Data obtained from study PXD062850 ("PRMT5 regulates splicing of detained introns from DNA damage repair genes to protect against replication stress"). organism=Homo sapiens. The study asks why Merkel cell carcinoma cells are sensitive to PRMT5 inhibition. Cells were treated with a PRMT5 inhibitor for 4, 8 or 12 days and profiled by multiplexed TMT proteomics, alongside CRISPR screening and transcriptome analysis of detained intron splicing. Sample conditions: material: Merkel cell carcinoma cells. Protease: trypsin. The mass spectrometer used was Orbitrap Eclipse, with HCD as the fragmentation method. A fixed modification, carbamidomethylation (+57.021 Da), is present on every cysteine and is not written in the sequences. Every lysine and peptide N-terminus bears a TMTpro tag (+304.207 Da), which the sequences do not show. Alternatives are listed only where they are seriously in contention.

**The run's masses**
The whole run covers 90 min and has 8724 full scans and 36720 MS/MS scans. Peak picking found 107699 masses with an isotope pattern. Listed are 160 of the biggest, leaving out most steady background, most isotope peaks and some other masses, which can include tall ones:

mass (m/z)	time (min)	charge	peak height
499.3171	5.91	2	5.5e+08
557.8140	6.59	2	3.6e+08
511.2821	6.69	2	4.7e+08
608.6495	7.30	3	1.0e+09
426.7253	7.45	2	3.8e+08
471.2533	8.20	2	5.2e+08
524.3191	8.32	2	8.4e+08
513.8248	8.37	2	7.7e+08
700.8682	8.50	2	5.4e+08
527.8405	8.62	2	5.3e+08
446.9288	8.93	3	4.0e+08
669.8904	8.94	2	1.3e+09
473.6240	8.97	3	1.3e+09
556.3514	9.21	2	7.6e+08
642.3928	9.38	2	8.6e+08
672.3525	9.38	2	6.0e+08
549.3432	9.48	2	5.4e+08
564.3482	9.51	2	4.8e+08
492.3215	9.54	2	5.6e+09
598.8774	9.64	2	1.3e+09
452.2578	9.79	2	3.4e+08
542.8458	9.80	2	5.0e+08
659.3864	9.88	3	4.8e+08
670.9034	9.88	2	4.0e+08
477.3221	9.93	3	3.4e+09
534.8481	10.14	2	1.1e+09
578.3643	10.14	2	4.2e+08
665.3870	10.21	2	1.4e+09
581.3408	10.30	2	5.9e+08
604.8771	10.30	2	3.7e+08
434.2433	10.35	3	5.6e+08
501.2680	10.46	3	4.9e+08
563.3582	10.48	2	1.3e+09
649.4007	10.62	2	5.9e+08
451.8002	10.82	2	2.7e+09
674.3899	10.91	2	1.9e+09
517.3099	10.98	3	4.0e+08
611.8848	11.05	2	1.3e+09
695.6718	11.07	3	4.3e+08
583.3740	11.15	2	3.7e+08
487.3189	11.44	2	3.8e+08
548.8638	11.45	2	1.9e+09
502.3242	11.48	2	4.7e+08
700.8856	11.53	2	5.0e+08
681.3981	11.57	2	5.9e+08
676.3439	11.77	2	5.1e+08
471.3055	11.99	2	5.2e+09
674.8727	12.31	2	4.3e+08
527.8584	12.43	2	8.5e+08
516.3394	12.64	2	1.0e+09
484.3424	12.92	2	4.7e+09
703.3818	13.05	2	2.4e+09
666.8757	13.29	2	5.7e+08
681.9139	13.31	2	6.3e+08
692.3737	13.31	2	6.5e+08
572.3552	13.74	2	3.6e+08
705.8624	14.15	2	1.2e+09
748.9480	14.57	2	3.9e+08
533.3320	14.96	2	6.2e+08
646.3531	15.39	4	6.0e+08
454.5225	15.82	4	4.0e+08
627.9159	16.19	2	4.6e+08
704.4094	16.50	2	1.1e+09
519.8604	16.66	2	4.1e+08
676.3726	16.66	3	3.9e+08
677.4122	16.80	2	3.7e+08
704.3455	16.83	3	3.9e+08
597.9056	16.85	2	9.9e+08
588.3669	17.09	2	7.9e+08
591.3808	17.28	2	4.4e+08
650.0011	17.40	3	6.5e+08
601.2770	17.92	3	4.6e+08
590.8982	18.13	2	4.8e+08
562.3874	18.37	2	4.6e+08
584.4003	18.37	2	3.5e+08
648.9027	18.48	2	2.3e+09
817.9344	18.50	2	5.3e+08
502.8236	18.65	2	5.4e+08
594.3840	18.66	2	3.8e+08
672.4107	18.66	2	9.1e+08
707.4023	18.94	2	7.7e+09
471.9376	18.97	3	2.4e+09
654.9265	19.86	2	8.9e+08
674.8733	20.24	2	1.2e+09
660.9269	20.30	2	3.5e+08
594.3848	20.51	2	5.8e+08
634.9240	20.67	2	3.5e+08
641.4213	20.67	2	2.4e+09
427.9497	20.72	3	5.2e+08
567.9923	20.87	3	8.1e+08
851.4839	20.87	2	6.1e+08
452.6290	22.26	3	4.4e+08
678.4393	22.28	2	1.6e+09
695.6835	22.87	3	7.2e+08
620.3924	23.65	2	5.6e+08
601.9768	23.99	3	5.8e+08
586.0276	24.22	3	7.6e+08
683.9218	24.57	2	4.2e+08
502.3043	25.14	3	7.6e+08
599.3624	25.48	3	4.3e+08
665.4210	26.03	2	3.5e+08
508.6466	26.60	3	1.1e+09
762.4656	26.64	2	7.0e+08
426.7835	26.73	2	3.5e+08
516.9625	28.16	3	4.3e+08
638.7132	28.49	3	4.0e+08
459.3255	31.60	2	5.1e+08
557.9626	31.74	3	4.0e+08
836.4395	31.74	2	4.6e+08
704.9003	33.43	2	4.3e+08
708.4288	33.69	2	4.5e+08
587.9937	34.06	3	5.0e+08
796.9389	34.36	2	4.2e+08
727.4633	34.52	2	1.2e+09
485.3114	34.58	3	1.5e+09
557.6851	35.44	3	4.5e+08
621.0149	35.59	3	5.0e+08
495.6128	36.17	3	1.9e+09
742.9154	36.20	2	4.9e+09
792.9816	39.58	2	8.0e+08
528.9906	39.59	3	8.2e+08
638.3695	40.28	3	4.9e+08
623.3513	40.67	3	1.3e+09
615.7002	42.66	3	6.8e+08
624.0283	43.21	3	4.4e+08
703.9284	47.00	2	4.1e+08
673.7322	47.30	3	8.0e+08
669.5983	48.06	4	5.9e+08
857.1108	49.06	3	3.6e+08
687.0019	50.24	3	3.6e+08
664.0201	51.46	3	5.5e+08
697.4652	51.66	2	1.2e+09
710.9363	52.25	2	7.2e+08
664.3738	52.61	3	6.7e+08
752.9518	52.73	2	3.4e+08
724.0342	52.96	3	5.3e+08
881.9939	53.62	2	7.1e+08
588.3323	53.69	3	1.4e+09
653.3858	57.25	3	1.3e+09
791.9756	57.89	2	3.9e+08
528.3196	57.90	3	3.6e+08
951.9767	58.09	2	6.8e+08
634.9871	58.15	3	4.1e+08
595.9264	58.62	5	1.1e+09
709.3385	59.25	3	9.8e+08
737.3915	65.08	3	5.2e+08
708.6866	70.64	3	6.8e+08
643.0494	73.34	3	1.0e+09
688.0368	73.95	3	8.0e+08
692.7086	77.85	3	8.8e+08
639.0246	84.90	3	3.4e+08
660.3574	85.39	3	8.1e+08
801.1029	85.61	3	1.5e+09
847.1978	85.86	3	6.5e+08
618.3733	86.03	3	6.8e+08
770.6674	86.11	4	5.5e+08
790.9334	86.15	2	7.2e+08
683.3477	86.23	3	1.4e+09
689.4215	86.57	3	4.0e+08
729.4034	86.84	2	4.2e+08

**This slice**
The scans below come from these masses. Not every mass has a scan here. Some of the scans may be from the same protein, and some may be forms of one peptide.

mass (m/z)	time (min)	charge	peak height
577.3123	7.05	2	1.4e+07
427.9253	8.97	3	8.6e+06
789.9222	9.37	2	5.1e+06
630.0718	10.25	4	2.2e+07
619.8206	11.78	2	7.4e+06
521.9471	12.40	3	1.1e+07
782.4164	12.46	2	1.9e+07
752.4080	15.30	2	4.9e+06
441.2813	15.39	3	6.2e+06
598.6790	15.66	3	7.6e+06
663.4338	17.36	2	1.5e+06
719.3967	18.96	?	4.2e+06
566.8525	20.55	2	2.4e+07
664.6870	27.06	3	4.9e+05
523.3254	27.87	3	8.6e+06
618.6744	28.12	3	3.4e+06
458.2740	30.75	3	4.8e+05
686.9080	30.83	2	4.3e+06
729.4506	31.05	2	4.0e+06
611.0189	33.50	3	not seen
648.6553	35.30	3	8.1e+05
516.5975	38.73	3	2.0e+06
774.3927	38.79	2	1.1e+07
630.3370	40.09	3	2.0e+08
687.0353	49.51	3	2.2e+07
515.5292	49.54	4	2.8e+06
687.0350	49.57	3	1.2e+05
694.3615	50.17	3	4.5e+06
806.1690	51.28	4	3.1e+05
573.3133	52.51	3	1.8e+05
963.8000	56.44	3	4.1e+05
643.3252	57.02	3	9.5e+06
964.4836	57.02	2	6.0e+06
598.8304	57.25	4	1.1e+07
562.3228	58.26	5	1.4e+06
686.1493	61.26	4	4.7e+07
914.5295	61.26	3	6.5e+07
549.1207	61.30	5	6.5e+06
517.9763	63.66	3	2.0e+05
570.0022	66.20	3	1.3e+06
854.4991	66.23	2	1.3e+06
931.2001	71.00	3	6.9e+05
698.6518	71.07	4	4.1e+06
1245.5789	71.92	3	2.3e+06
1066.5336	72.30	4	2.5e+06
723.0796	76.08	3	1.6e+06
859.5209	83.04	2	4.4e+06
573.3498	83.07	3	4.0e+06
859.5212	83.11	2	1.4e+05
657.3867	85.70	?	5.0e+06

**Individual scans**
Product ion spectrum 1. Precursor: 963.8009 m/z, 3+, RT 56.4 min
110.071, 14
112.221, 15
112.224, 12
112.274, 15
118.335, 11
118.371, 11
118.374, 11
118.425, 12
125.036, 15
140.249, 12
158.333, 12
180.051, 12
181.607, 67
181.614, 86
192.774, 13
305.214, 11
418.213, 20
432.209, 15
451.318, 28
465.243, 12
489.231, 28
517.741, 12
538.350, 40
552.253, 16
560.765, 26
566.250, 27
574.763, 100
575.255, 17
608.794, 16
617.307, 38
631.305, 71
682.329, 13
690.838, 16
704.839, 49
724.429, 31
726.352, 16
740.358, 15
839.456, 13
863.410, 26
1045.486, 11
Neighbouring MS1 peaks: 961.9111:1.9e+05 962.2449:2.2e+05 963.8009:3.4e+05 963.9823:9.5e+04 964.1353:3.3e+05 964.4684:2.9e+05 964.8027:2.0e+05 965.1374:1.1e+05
ID: CFNHNGNIFAYASSYDWSK
Confidence: confident
Identified fragments:
- b7²⁺, 574.763
- b8²⁺, 631.305
- b9²⁺, 704.839
- y2, 538.350
- y3, 724.429
- b5²⁺, 489.231
- y1, 451.318
- b7-NH3²⁺, 566.250
- b4, 863.410
- b3, 726.352
- b4²⁺, 432.209
- b10²⁺, 740.358
- immonium H, 110.071
- y4, 839.456
- b6²⁺, 517.741
- b1, 465.243
- tag ion, 305.214

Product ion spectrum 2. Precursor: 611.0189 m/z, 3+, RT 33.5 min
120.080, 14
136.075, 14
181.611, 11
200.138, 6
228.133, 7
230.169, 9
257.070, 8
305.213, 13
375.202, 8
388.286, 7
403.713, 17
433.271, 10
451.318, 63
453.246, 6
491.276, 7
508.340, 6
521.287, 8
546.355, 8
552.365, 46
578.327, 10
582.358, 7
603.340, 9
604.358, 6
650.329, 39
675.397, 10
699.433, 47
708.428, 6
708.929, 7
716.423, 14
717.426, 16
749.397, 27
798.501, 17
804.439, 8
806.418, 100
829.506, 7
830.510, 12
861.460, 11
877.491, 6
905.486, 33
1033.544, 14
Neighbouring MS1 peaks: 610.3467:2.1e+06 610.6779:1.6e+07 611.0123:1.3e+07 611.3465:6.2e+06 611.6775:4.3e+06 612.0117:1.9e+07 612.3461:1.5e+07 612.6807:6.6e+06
ID: SEEVGVQVFTK
Confidence: confident
Identified fragments:
- b5, 806.418
- y1, 451.318
- y3, 699.433
- y2, 552.365
- b3, 650.329
- b6, 905.486
- b4, 749.397
- y4, 798.501
- b7, 1033.544
- immonium F, 120.080
- tag ion, 305.213
- b2, 521.287
- int QVF, 375.202
- int VQ, 228.133
- y8-H2O²⁺, 582.358
- int VQ-CO, 200.138
- a6, 877.491

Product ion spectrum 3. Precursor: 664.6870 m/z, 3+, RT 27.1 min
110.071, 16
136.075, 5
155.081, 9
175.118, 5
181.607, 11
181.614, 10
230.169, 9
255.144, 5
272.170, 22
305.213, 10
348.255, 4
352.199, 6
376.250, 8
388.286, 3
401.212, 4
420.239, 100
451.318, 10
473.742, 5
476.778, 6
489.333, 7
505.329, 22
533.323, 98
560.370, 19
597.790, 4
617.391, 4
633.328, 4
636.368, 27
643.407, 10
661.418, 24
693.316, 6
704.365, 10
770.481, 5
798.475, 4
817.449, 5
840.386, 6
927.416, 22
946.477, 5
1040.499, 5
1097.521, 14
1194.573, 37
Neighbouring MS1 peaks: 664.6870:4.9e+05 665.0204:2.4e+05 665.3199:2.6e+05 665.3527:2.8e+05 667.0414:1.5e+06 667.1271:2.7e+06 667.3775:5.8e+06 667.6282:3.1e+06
ID: ALATHPGISFYEEPR
Confidence: confident
Identified fragments:
- b8²⁺, 533.323
- y10, 1194.573
- b4, 661.418
- y7, 927.416
- y2, 272.170
- b3, 560.370
- immonium H, 110.071
- y9, 1097.521
- tag ion, 305.213
- b4-H2O, 643.407
- int PG, 155.081
- b1, 376.250
- b2, 489.333
- b7²⁺, 476.778
- y6, 840.386
- y5, 693.316
- y1, 175.118
- a5, 770.481
- y8, 1040.499
- immonium Y, 136.075
- y2-NH3, 255.144
- y10²⁺, 597.790
- a1, 348.255
- y3, 401.212
- b5, 798.475

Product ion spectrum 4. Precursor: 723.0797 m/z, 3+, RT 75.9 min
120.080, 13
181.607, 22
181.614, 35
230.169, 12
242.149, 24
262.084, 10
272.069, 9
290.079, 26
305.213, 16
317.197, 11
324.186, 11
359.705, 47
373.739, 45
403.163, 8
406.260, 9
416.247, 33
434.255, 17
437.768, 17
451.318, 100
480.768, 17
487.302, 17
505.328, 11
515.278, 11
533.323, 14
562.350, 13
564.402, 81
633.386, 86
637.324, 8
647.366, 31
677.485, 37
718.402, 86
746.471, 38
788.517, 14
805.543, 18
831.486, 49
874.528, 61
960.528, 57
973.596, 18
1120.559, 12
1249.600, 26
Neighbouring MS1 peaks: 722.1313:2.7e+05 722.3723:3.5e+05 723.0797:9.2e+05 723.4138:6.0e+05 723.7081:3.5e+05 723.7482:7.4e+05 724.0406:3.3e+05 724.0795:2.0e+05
ID: EVNALECEIQLLK
Confidence: confident
Identified fragments:
- y1, 451.318
- b4, 718.402
- y2, 564.402
- b6, 960.528
- b5, 831.486
- y3, 677.485
- b3, 647.366
- b8, 1249.600
- int EC, 290.079
- int IQ, 242.149
- y4, 805.543
- b1, 434.255
- tag ion, 305.213
- y4-NH3, 788.517
- b2, 533.323
- b7, 1120.559
- a2, 505.328
- int EC-CO, 262.084
- a1, 406.260
- int EC-H2O, 272.069
- int LEC, 403.163

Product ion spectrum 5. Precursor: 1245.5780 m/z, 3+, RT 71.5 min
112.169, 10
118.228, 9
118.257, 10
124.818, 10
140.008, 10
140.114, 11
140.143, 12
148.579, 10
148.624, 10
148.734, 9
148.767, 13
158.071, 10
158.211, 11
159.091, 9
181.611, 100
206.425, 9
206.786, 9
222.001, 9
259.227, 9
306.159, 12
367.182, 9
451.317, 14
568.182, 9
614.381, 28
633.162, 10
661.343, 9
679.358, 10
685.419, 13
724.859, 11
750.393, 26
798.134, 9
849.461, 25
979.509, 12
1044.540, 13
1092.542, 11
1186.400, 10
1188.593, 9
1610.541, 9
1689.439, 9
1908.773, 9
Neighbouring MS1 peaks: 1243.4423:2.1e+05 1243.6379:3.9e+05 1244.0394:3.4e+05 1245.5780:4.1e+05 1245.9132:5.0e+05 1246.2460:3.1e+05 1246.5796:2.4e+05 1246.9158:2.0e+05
ID: unassigned
Part of the spectrum fits: EGTSAVENLNEMQCMWFQTECAQAYK/3 at m/z 1245.25, with y1 451.317, y2 614.381, b4 679.358, y3 685.419, b5 750.393, b6 849.461, y6 1044.540, b8 1092.542

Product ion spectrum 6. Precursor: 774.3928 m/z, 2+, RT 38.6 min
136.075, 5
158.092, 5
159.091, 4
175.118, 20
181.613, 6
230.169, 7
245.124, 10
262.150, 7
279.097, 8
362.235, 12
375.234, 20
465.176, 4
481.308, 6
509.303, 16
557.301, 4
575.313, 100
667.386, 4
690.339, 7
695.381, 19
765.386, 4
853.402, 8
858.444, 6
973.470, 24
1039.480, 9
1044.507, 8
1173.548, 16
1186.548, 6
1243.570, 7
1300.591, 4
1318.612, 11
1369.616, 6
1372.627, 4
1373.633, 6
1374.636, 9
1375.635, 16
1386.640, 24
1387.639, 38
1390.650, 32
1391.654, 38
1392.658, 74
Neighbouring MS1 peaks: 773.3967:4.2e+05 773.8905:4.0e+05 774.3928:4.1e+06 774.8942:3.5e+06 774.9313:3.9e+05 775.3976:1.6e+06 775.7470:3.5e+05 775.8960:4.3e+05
ID: GFWYDAEISR
Confidence: confident
Identified fragments:
- y5, 575.313
- b5, 973.470
- y1, 175.118
- y3, 375.234
- b3, 695.381
- b7, 1173.548
- b2, 509.303
- b1, 362.235
- y2-NH3, 245.124
- y8, 1039.480
- y7, 853.402
- int YD, 279.097
- b6, 1044.507
- y6, 690.339
- y2, 262.150
- y9, 1186.548
- a2, 481.308
- b4, 858.444
- y1-NH3, 158.092
- immonium Y, 136.075
- a3, 667.386
- immonium W, 159.091
- precursor-H2O²⁺, 765.386
- int WYD, 465.176
- y5-H2O, 557.301

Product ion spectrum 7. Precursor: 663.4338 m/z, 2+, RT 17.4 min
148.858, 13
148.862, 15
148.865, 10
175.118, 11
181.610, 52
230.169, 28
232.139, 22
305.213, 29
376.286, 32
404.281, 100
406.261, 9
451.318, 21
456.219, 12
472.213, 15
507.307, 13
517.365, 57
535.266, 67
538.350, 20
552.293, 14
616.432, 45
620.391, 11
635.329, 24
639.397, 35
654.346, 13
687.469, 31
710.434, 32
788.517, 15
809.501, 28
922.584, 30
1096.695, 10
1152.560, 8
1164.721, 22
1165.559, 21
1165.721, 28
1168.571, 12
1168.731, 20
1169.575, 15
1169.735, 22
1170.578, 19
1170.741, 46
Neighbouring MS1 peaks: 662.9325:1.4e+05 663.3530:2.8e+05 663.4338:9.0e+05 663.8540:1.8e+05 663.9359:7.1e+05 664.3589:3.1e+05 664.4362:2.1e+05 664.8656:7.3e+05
ID: VIVATSK
Confidence: confident
Identified fragments:
- b1, 404.281
- b2, 517.365
- b3, 616.432
- y3, 639.397
- a1, 376.286
- y4, 710.434
- b4, 687.469
- y6, 922.584
- tag ion, 305.213
- y5, 809.501
- y1, 451.318
- y2, 538.350
- b5, 788.517

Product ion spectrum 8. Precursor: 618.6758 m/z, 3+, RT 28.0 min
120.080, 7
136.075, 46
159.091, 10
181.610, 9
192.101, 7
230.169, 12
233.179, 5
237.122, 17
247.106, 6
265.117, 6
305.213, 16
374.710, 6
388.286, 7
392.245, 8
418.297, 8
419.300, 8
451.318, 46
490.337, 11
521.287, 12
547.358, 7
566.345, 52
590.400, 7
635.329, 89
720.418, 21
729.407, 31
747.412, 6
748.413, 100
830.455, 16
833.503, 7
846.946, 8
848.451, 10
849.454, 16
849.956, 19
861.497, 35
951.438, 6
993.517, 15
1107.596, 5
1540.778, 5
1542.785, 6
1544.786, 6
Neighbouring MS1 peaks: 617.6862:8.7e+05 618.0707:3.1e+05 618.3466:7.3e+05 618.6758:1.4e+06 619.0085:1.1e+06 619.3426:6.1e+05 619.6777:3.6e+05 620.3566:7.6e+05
ID: SENLIYTYDK
Confidence: confident
Identified fragments:
- b4, 748.413
- b3, 635.329
- y2, 566.345
- immonium Y, 136.075
- y1, 451.318
- b5, 861.497
- y3, 729.407
- a4, 720.418
- int YT-CO, 237.122
- y4, 830.455
- tag ion, 305.213
- y5, 993.517
- b2, 521.287
- b1, 392.245
- a5, 833.503
- int YT, 265.117
- int YT-H2O, 247.106
- b7-H2O, 1107.596

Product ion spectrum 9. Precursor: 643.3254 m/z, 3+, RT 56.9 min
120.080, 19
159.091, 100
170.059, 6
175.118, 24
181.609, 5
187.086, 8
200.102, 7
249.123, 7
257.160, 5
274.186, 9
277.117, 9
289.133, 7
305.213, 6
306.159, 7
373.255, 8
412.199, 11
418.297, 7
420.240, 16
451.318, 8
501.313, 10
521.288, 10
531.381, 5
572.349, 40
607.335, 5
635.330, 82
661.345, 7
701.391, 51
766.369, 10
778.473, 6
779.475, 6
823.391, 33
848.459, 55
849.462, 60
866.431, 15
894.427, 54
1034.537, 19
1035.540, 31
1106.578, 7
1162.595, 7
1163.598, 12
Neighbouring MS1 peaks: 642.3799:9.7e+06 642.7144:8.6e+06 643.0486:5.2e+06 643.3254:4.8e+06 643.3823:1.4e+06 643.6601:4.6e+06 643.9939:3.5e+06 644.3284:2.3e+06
ID: DTNMGAWFEAQVVR
Confidence: confident
Identified fragments:
- immonium W, 159.091
- b3, 635.330
- y7 iso1, 849.462
- y7, 848.459
- b6, 894.427
- y6, 701.391
- y5, 572.349
- b5, 823.391
- y1, 175.118
- immonium F, 120.080
- y8, 1034.537
- b1, 420.240
- a6, 866.431
- b2, 521.288
- b4, 766.369
- y4, 501.313
- y2, 274.186
- int FE, 277.117
- y3, 373.255
- y10, 1162.595
- int AQ, 200.102
- int FE-CO, 249.123
- tag ion, 305.213
- a3, 607.335
- y2-NH3, 257.160

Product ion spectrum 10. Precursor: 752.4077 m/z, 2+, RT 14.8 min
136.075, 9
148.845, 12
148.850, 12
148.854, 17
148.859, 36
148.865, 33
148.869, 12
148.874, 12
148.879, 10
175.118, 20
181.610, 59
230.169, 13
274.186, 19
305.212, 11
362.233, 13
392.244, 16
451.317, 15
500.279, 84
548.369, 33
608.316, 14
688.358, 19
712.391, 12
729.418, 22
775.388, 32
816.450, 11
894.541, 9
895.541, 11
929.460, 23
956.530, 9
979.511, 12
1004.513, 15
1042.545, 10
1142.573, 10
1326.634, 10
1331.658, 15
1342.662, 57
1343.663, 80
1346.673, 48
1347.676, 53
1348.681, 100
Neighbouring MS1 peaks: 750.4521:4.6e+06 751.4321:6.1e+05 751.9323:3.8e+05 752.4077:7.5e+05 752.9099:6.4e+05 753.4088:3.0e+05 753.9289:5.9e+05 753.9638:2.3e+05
ID: GYYSPGIVSTR
Confidence: confident
Identified fragments:
- b4, 775.388
- b6, 929.460
- y7, 729.418
- y1, 175.118
- b3, 688.358
- b1, 362.233
- y7-NH3, 712.391
- y9, 979.511
- tag ion, 305.212
- y8, 816.450
- b7, 1042.545
- y10, 1142.573
- immonium Y, 136.075

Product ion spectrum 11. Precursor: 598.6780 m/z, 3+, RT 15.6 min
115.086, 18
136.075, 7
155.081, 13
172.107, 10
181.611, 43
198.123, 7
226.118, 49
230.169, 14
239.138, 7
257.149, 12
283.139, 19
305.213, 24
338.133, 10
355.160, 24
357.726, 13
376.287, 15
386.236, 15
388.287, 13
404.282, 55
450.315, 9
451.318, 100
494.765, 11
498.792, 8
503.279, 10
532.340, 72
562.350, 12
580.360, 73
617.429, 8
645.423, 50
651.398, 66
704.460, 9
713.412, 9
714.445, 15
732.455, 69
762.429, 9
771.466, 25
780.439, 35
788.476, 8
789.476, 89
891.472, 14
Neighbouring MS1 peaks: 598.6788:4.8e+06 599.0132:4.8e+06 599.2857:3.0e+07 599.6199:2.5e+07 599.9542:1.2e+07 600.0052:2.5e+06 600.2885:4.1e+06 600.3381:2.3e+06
ID: VQLSGPQEAEK
Confidence: confident
Identified fragments:
- y1, 451.318
- b5, 789.476
- y2, 580.360
- b2, 532.340
- b4, 732.455
- y3, 651.398
- b1, 404.282
- b3, 645.423
- int PQ, 226.118
- y4, 780.439
- b5-H2O, 771.466
- int PQE, 355.160
- tag ion, 305.213
- int GPQ, 283.139
- b4-H2O, 714.445
- a1, 376.287
- y5-NH3, 891.472
- int GP, 155.081
- y2-H2O, 562.350
- y6-NH3²⁺, 494.765
- y6²⁺, 503.279
- y4-H2O, 762.429
- a4, 704.460
- a3, 617.429
- int PQ-CO, 198.123

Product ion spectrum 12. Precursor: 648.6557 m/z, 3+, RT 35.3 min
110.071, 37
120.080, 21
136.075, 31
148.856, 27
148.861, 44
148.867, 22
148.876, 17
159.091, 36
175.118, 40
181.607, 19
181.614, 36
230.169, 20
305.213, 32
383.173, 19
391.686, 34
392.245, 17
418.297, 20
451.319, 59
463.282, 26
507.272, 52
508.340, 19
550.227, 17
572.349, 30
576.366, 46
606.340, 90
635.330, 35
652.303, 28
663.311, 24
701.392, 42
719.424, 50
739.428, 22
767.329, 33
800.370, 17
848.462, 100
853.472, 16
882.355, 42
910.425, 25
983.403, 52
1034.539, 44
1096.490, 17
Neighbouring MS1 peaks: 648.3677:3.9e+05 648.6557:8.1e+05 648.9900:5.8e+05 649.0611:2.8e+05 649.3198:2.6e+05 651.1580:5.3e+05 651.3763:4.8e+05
Compared with scan 9, the neutral mass is about 15.99 Da heavier. Shared peaks include scan 9's b3, y1, y5, y6, y7 and y8. Moved by the same mass: scan 9's b6 to 910.425.
ID: DTNM(ox)GAWFEAQVVR
Confidence: probable
Identified fragments:
- y7, 848.462
- y8, 1034.539
- y6, 701.392
- y1, 175.118
- immonium W, 159.091
- b3, 635.330
- tag ion, 305.213
- y5, 572.349
- b6, 910.425
- immonium F, 120.080
- a1, 392.245

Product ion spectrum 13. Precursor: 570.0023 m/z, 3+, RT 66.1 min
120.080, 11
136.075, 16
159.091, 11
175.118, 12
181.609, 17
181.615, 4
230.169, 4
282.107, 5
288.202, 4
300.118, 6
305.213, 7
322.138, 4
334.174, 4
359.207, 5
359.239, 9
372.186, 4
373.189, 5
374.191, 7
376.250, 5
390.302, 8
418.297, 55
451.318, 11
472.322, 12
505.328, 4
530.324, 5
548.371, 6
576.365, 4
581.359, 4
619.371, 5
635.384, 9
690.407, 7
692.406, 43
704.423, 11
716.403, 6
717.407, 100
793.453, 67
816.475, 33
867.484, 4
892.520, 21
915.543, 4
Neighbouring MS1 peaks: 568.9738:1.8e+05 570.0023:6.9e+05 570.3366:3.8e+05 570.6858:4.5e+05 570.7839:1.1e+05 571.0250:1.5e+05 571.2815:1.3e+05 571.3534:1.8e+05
ID: LPSDVVTGYLALR
Confidence: confident
Identified fragments:
- b4, 717.407
- y7, 793.453
- b1, 418.297
- y6, 692.406
- b5, 816.475
- y8, 892.520
- immonium Y, 136.075
- y4, 472.322
- y1, 175.118
- y5, 635.384
- y3, 359.239
- a1, 390.302
- tag ion, 305.213
- int PSD, 300.118
- int PSD-H2O, 282.107
- int TGY, 322.138
- b6, 915.543
- int GYL, 334.174
- y2, 288.202

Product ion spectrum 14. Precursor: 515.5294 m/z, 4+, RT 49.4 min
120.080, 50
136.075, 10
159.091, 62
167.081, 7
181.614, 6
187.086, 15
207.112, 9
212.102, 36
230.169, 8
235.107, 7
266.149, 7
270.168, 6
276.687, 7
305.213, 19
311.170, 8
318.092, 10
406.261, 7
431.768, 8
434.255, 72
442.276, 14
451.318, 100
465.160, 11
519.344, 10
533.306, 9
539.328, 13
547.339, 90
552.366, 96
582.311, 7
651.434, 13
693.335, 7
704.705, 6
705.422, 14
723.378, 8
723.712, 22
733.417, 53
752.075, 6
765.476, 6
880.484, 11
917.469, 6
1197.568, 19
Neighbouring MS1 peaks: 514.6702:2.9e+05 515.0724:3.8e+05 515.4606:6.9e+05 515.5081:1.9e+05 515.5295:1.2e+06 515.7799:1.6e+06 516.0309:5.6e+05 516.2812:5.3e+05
ID: ELWFSDDPNVTK
Confidence: confident
Identified fragments:
- y1, 451.318
- y2, 552.366
- b2, 547.339
- b1, 434.255
- immonium W, 159.091
- b3, 733.417
- immonium F, 120.080
- int PN, 212.102
- b7, 1197.568
- tag ion, 305.213
- a3, 705.422
- y3, 651.434
- int FSDD, 465.160
- b4, 880.484
- a2, 519.344
- int SDD, 318.092
- int FS-CO, 207.112
- y5²⁺, 431.768
- int PNV, 311.170
- y2²⁺, 276.687
- a1, 406.261
- int FS, 235.107
- y4, 765.476

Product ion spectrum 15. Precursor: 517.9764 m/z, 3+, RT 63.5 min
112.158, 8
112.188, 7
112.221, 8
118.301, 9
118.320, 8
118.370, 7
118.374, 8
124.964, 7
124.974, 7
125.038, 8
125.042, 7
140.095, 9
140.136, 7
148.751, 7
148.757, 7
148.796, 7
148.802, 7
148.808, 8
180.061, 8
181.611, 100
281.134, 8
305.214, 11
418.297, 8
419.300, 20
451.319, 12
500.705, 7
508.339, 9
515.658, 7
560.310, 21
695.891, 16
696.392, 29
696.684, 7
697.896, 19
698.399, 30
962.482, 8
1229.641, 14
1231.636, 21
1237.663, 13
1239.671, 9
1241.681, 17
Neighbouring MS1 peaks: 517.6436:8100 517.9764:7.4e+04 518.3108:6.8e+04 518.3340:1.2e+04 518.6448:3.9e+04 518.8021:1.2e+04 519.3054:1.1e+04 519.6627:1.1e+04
ID: no confident match

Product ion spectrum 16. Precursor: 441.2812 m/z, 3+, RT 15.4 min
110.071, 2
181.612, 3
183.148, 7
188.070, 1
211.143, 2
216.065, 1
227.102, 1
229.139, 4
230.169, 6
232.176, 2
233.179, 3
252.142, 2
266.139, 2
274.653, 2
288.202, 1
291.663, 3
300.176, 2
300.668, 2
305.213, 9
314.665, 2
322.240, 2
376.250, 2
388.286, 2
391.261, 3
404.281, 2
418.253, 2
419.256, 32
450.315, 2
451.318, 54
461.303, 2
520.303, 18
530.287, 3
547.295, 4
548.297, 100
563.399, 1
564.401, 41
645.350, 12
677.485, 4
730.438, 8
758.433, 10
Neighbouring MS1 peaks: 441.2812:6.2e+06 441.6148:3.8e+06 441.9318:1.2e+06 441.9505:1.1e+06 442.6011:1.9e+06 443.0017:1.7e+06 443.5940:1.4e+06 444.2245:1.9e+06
ID: GGEPLLK
Confidence: confident
Identified fragments:
- b3, 548.297
- y1, 451.318
- y2, 564.401
- b2, 419.256
- a3, 520.303
- b4, 645.350
- b5, 758.433
- tag ion, 305.213
- a5, 730.438
- int PL-CO, 183.148
- y3, 677.485
- b3-H2O, 530.287
- a2, 391.261
- int PL, 211.143
- int EP, 227.102

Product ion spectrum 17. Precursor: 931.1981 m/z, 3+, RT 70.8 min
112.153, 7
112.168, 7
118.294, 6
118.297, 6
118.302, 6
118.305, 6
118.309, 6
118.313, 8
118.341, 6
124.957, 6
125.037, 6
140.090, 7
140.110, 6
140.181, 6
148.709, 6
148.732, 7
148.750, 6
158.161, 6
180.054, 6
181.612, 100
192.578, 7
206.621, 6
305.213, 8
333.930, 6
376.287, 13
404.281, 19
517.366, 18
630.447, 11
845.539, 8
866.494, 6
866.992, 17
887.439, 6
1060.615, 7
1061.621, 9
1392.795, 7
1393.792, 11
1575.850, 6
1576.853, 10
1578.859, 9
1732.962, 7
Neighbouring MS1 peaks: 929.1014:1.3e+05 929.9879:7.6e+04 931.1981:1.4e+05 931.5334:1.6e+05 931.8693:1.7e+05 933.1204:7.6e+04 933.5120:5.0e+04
ID: VLIVSEDPELPYMRPPLSK
Confidence: probable
Identified fragments:
- b1, 404.281
- b2, 517.366
- a1, 376.287
- b3, 630.447
- y9 iso1, 1393.792
- y5, 845.539
- tag ion, 305.213
- y9, 1392.795
- b7, 1060.615
- y12²⁺, 866.494

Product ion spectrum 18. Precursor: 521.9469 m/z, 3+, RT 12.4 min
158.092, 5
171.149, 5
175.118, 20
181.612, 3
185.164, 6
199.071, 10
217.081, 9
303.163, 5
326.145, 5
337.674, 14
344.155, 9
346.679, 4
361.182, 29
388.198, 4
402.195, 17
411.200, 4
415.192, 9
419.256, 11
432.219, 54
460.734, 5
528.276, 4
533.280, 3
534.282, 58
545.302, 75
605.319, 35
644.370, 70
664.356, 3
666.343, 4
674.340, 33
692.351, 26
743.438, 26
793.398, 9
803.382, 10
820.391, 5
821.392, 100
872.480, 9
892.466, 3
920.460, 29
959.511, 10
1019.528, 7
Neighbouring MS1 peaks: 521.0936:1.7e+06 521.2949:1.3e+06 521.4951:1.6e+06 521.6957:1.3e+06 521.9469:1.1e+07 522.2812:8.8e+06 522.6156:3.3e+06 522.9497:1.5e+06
ID: NDASEVVLAGER
Confidence: confident
Identified fragments:
- b5, 821.392
- y5, 545.302
- y6, 644.370
- b2, 534.282
- y4, 432.219
- b3, 605.319
- b4-H2O, 674.340
- y3, 361.182
- b6, 920.460
- b4, 692.351
- y7, 743.438
- y1, 175.118
- b1, 419.256
- int SE-H2O, 199.071
- b5-H2O, 803.382
- y9, 959.511
- a5, 793.398
- y4-NH3, 415.192
- y8, 872.480
- int SE, 217.081
- y3-NH3, 344.155
- b7, 1019.528
- y1-NH3, 158.092
- y5-NH3, 528.276
- a6, 892.466
- a4, 664.356

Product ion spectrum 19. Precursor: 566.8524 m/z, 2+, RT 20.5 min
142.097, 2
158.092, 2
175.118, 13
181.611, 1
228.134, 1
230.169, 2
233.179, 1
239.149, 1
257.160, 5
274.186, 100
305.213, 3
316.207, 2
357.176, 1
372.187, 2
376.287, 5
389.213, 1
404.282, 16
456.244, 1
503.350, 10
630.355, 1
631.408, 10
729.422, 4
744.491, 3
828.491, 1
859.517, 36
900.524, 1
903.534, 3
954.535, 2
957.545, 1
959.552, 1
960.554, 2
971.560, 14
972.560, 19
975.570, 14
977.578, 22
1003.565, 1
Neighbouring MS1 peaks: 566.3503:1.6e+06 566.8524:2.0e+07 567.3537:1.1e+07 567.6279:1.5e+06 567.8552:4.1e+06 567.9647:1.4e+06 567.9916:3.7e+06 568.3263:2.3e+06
ID: VVQLDVR
Confidence: confident
Identified fragments:
- y2, 274.186
- b5, 859.517
- b1, 404.282
- y1, 175.118
- b2, 503.350
- b3, 631.408
- y2-NH3, 257.160
- a1, 376.287
- y6, 729.422
- b4, 744.491
- tag ion, 305.213
- y1-NH3, 158.092
- y3-NH3, 372.187
- int VQ, 228.134
- int VQLD, 456.244
- y3, 389.213
- y5, 630.355
- int QLD, 357.176

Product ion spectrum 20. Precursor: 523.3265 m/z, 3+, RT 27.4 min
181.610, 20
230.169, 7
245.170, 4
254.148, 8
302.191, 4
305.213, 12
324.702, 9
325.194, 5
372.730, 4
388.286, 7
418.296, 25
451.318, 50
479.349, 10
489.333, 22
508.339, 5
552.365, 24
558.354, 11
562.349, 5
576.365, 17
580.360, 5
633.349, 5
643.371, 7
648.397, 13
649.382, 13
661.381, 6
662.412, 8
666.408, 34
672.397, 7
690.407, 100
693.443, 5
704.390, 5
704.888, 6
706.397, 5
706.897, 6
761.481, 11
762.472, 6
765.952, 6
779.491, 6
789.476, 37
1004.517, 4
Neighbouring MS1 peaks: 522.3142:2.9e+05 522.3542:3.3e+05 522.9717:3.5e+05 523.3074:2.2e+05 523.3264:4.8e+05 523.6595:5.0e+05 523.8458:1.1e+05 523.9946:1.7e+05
ID: IASNVLNTK
Confidence: confident
Identified fragments:
- b4, 690.407
- y1, 451.318
- b5, 789.476
- y3, 666.408
- b1, 418.296
- y2, 552.365
- b2, 489.333
- b3, 576.365
- y3-H2O, 648.397
- y3-NH3, 649.382
- tag ion, 305.213
- y4-H2O, 761.481
- b3-H2O, 558.354
- y3-H2O²⁺, 324.702
- a4, 662.412
- b4-H2O, 672.397
- y4, 779.491
- y3-NH3²⁺, 325.194

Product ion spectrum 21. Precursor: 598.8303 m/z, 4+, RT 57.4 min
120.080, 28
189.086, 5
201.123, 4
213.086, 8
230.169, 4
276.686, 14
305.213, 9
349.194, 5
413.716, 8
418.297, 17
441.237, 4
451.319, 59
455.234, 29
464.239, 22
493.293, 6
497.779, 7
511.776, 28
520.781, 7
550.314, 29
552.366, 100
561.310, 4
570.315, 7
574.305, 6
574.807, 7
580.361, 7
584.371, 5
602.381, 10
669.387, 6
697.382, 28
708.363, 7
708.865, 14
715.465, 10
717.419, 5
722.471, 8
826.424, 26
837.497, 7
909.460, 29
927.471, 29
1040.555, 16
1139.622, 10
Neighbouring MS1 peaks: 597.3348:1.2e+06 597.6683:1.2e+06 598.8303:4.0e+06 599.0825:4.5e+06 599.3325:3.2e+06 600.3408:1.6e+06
ID: STGFETLVVTSEDGITK
Confidence: confident
Identified fragments:
- y2, 552.366
- y1, 451.319
- b3, 550.314
- b6-H2O, 909.460
- b6, 927.471
- immonium F, 120.080
- b4, 697.382
- b5, 826.424
- b7, 1040.555
- y2²⁺, 276.686
- b8, 1139.622
- tag ion, 305.213
- y4, 722.471
- y5, 837.497
- a4, 669.387
- b2, 493.293
- int TS, 189.086
- int VT, 201.123

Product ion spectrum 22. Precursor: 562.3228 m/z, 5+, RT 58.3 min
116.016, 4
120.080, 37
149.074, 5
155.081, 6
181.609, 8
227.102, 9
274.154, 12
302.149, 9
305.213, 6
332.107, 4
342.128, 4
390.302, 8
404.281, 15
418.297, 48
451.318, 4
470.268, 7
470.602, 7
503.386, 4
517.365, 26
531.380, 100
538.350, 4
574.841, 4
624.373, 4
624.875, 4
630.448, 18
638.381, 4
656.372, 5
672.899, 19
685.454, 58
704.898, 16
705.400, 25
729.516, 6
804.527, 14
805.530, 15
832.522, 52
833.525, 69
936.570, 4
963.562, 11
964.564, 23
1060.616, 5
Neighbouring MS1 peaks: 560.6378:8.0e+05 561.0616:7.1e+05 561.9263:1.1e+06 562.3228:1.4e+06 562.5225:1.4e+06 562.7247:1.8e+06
Against scan 17, the neutral mass is about 16.01 Da heavier. Shared peaks include scan 17's b1, b2, b3 and b7.
ID: VLIVSEDPELPYM(ox)RPPLSK
Confidence: confident
Identified fragments:
- b2, 517.365
- y9²⁺ iso1, 705.400
- y9-CH4SO²⁺, 672.899
- b3, 630.448
- y9²⁺, 704.898
- b1, 404.281
- y9³⁺ iso1, 470.602
- y9³⁺, 470.268
- b4, 729.516
- tag ion, 305.213
- b7, 1060.616
- y8²⁺, 656.372
- y8-CH4SO²⁺ iso1, 624.875
- y1, 451.318
- y2, 538.350
- y7²⁺, 574.841
- y8-CH4SO²⁺, 624.373

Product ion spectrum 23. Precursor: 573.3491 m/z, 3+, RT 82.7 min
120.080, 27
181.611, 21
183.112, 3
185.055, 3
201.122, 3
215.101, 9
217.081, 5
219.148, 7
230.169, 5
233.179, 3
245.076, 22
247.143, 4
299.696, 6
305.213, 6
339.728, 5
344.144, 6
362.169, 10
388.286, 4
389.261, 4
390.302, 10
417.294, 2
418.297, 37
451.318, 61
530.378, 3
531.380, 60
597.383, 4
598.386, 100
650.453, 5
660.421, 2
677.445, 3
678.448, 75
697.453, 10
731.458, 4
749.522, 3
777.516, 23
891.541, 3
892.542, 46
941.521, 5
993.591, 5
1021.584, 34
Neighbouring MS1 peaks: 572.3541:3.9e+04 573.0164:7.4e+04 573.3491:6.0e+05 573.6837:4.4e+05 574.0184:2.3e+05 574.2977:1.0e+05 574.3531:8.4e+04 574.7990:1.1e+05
ID: IIFVDEVFK
Confidence: confident
Identified fragments:
- y2, 598.386
- b3, 678.448
- y1, 451.318
- b2, 531.380
- b5, 892.542
- b1, 418.297
- b6, 1021.584
- immonium F, 120.080
- b4, 777.516
- int DE, 245.076
- y3, 697.453
- a1, 390.302
- int FVD, 362.169
- int VD, 215.101
- int FV-CO, 219.148
- y2²⁺, 299.696
- tag ion, 305.213
- int VDE, 344.144
- a6, 993.591
- a3, 650.453
- int DE-CO, 217.081
- y5, 941.521
- int FV, 247.143
- a4, 749.522

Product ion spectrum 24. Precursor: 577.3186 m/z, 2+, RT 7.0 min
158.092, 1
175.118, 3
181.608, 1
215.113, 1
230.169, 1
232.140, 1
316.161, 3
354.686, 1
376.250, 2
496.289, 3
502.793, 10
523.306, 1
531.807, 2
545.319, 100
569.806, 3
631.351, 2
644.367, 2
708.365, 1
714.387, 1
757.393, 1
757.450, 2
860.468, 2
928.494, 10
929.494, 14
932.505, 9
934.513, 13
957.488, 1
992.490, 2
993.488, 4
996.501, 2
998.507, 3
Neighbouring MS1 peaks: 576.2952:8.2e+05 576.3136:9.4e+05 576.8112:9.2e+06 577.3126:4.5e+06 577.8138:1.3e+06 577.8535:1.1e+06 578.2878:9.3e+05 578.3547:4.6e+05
ID: AM(ox)QGLTGR
Confidence: probable
Identified fragments:
- precursor-CH4SO²⁺, 545.319
- y3-NH3, 316.161
- y1, 175.118
- b4-CH4SO, 644.367
- b1, 376.250
- b5-CH4SO, 757.450
- y6, 631.351
- y2, 232.140
- y7-CH4SO, 714.387
- b4, 708.365
- y1-NH3, 158.092
- y2-NH3, 215.113

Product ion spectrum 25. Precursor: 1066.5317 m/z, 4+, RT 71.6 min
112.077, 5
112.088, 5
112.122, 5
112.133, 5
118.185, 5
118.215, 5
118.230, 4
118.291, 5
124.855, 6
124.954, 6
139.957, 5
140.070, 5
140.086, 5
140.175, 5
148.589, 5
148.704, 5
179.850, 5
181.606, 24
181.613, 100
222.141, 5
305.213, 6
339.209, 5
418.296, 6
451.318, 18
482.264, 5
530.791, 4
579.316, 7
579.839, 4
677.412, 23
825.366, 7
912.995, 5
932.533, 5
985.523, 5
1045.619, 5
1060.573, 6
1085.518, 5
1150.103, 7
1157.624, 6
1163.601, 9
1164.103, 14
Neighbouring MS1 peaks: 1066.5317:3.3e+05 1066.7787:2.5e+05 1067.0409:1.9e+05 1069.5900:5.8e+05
ID: no reliable match

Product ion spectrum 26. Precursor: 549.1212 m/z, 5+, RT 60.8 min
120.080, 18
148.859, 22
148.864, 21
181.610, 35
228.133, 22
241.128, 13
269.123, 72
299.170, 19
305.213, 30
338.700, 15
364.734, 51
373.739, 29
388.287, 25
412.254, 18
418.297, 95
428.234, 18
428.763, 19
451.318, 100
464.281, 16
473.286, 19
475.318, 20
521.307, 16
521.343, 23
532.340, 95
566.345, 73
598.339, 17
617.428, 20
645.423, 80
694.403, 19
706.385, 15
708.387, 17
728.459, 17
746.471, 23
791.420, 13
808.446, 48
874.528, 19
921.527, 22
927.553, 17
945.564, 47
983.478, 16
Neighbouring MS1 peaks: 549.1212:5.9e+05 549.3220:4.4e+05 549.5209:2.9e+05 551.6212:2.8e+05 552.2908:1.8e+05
ID: LGGLTQAPGNPVLAVQINQDK
Confidence: confident
Identified fragments:
- y1, 451.318
- b3, 532.340
- b1, 418.297
- b4, 645.423
- y2, 566.345
- int PGN, 269.123
- y4, 808.446
- b7, 945.564
- tag ion, 305.213
- b5, 746.471
- y5, 921.527
- int VQ, 228.133
- b2, 475.318
- a4, 617.428
- y3, 694.403
- b6, 874.528
- int AVQ, 299.170
- int LAVQ, 412.254
- b7-H2O, 927.553
- b5-H2O, 728.459
- y3-H2O²⁺, 338.700
- y4-NH3, 791.420

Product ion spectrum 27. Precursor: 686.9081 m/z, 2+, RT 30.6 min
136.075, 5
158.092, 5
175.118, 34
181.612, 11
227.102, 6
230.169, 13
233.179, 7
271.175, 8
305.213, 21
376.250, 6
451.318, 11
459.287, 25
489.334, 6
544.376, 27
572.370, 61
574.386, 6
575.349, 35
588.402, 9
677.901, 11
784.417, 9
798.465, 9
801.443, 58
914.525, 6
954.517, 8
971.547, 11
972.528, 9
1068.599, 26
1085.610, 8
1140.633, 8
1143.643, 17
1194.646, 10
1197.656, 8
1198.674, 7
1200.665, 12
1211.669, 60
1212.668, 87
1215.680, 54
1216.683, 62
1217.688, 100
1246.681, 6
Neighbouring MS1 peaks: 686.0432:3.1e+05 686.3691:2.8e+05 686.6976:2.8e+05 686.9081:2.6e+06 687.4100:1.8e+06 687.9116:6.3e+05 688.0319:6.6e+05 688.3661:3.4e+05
ID: PGIPESSLLR
Confidence: confident
Identified fragments:
- b3, 572.370
- y7, 801.443
- y5, 575.349
- y1, 175.118
- a3, 544.376
- b2, 459.287
- tag ion, 305.213
- precursor-H2O²⁺, 677.901
- y9, 971.547
- y7-NH3, 784.417
- b5, 798.465
- b7, 972.528
- b8, 1085.610
- y2-NH3, 271.175
- b7-H2O, 954.517
- y8, 914.525
- y1-NH3, 158.092

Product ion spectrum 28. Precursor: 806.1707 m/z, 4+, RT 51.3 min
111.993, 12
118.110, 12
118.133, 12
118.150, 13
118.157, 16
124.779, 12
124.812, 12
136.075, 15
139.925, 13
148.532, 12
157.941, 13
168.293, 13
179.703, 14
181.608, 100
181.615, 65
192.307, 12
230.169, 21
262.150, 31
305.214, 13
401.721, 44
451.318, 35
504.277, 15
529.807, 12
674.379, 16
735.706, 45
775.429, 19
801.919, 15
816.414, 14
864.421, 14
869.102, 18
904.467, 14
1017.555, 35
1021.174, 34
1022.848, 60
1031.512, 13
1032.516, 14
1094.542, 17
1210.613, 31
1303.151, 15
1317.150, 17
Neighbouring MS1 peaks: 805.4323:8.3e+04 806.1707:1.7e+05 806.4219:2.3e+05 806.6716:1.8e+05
ID: ERPDLQLQDRYEEIDLETGILESR
Confidence: probable
Identified fragments:
- b15³⁺, 735.706
- b4²⁺, 401.721
- y9, 1017.555
- y2, 262.150
- y20²⁺, 1210.613
- y7, 775.429
- b19³⁺, 869.102
- b15-NH3²⁺, 1094.542
- y6, 674.379
- y4, 504.277
- immonium Y, 136.075
- b19²⁺, 1303.151
- y8, 904.467
- b17³⁺, 816.414
- tag ion, 305.214

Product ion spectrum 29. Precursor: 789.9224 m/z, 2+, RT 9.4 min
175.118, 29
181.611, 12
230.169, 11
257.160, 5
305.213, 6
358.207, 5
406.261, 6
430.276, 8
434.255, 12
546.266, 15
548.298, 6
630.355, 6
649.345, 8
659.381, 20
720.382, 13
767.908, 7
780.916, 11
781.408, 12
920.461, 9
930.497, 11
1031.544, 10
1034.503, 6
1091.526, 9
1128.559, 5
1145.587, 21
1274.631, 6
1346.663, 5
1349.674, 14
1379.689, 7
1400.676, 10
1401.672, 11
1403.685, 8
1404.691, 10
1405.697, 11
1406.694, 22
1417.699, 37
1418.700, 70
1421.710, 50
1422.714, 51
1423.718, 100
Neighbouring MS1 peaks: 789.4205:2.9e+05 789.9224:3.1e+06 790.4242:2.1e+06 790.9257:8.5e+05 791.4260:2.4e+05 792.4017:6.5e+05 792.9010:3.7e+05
ID: ENTAAENGLTVR
Confidence: confident
Identified fragments:
- y1, 175.118
- y11, 1145.587
- y6, 659.381
- b4, 720.382
- precursor-NH3²⁺, 781.408
- b1, 434.255
- precursor-H2O²⁺, 780.916
- y9, 930.497
- y10, 1031.544
- b6, 920.461
- b8, 1091.526
- b3, 649.345
- tag ion, 305.213
- a1, 406.261
- b2, 548.298
- b7, 1034.503
- y3-NH3, 358.207
- y2-NH3, 257.160
- y11-NH3, 1128.559

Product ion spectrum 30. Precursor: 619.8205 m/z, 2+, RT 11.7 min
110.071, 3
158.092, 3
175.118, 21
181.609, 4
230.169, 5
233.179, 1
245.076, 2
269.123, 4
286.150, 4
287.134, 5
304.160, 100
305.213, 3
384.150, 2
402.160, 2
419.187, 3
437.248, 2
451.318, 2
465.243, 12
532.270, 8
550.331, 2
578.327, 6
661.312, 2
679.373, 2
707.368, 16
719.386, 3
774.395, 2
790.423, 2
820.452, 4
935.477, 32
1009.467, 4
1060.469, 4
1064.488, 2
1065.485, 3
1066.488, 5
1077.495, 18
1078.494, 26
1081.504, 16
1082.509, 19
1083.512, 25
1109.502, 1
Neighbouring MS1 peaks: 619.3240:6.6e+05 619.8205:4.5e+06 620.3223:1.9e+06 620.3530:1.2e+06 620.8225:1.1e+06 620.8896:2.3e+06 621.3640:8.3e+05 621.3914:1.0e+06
ID: CIELDER
Confidence: confident
Identified fragments:
- y2, 304.160
- b5, 935.477
- y1, 175.118
- b3, 707.368
- b1, 465.243
- y4, 532.270
- b2, 578.327
- y2-NH3, 287.134
- y2-H2O, 286.150
- b4, 820.452
- tag ion, 305.213
- y1-NH3, 158.092
- y3, 419.187
- y6, 774.395
- a3, 679.373
- a1, 437.248
- y5, 661.312
- y3-NH3, 402.160
- int DE, 245.076
- a2, 550.331

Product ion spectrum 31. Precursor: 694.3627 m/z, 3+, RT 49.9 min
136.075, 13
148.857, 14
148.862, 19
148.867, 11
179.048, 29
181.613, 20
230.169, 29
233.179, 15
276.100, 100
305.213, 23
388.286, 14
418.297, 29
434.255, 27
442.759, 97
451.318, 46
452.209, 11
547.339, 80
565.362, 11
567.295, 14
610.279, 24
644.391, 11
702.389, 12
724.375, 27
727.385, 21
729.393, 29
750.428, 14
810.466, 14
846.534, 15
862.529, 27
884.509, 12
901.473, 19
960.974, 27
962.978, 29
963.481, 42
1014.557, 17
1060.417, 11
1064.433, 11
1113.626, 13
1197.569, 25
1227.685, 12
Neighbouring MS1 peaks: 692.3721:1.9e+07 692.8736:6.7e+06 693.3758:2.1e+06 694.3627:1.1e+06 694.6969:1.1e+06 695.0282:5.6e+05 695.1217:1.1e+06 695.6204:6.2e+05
ID: unassigned

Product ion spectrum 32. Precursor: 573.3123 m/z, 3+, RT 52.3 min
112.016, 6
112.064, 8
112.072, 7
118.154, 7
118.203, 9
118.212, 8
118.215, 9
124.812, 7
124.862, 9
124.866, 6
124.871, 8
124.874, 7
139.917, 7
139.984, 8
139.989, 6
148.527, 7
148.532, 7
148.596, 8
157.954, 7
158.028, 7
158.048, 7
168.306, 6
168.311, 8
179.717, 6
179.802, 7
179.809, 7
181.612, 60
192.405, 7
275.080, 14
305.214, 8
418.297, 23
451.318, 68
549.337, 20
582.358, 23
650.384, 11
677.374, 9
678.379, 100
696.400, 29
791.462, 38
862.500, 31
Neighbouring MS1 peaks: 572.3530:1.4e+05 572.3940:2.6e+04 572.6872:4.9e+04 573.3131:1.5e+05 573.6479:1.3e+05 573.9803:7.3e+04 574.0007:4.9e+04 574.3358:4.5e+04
ID: LMELACNMK
Confidence: confident
Identified fragments:
- b3, 678.379
- y1, 451.318
- b4, 791.462
- b5, 862.500
- y3, 696.400
- b1, 418.297
- y2, 582.358
- b2, 549.337
- int CN, 275.080
- a3, 650.384
- tag ion, 305.214

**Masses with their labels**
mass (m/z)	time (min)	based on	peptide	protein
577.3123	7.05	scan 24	AM(ox)QGLTGR	U2AF2
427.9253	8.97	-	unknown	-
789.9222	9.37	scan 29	ENTAAENGLTVR	GTF3C1
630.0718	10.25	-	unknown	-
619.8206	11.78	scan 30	CIELDER	COPS3
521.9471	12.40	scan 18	NDASEVVLAGER	UHRF1
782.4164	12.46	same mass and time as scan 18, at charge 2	NDASEVVLAGER	UHRF1
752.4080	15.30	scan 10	GYYSPGIVSTR	GTF3C1
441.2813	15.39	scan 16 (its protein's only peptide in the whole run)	GGEPLLK	MME (rests on one peptide)
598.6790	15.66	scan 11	VQLSGPQEAEK	COPS3
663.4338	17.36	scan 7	VIVATSK	TGFBRAP1
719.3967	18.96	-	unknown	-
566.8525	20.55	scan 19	VVQLDVR	AIFM1
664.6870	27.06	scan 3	ALATHPGISFYEEPR	GTF3C1
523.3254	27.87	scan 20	IASNVLNTK	GTF3C1
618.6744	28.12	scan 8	SENLIYTYDK	TGFBRAP1
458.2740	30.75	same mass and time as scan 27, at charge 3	PGIPESSLLR	GTF3C1
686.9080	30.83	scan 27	PGIPESSLLR	GTF3C1
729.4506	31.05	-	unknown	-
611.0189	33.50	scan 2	SEEVGVQVFTK	TGFBRAP1
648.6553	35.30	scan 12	DTNM(ox)GAWFEAQVVR	UHRF1
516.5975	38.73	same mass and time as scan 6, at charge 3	GFWYDAEISR	UHRF1
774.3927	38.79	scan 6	GFWYDAEISR	UHRF1
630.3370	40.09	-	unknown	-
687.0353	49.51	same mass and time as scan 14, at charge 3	ELWFSDDPNVTK	AIFM1
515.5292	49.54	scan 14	ELWFSDDPNVTK	AIFM1
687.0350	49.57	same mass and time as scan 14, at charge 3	ELWFSDDPNVTK	AIFM1
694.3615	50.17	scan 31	unknown	-
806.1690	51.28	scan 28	ERPDLQLQDRYEEIDLETGILESR	GTF3C1
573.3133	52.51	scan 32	LMELACNMK	RABGAP1
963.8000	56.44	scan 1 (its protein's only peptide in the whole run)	CFNHNGNIFAYASSYDWSK	RAE1 (rests on one peptide)
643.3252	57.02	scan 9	DTNMGAWFEAQVVR	UHRF1
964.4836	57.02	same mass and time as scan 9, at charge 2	DTNMGAWFEAQVVR	UHRF1
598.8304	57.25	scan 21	STGFETLVVTSEDGITK	ECI2
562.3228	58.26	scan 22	VLIVSEDPELPYM(ox)RPPLSK	AIFM1
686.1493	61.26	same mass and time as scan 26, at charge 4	LGGLTQAPGNPVLAVQINQDK	U2AF2
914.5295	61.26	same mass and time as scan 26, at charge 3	LGGLTQAPGNPVLAVQINQDK	U2AF2
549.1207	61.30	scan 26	LGGLTQAPGNPVLAVQINQDK	U2AF2
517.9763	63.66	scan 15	unknown	-
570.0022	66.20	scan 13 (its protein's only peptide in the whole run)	LPSDVVTGYLALR	INO80C (rests on one peptide)
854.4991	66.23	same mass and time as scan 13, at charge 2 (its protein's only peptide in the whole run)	LPSDVVTGYLALR	INO80C (rests on one peptide)
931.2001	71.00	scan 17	VLIVSEDPELPYMRPPLSK	AIFM1
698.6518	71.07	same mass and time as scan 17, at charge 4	VLIVSEDPELPYMRPPLSK	AIFM1
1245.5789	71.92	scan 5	unknown	-
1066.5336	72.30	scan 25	unknown	-
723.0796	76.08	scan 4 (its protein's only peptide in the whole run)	EVNALECEIQLLK	MAP3K2 (rests on one peptide)
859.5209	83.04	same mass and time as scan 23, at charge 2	IIFVDEVFK	UHRF1
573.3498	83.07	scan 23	IIFVDEVFK	UHRF1
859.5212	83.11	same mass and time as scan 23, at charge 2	IIFVDEVFK	UHRF1
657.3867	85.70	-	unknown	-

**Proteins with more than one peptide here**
- Scans 2, 7 and 8: 3 peptides of Transforming growth factor-beta receptor-associated protein 1 (TGFBRAP1, Q8WUH2). These scans cover residues 297-303, 553-563 and 793-802 of its 860 residues.
- Scans 3, 10, 20, 27, 28 and 29: 6 peptides of General transcription factor 3C polypeptide 1 (GTF3C1, Q12789). These scans cover residues 50-88, 1144-1155, 1278-1286, 1650-1660 and 2014-2023 of its 2109 residues.
- Scans 6, 9, 12, 18 and 23: 4 peptides of E3 ubiquitin-protein ligase UHRF1 (UHRF1, Q96T88). These scans cover residues 145-158, 236-245, 271-279 and 365-376 of its 793 residues.
- Scans 11 and 30: 2 peptides of COP9 signalosome complex subunit 3 (COPS3, Q9UNS2). These scans cover residues 326-336 and 383-389 of its 423 residues.
- Scans 14, 17, 19 and 22: 3 peptides of Apoptosis-inducing factor 1, mitochondrial (AIFM1, O95831). These scans cover residues 159-189 and 233-239 of its 613 residues.
- Scans 24 and 26: 2 peptides of Splicing factor U2AF 65 kDa subunit (U2AF2, P26368). These scans cover residues 175-195 and 445-452 of its 475 residues.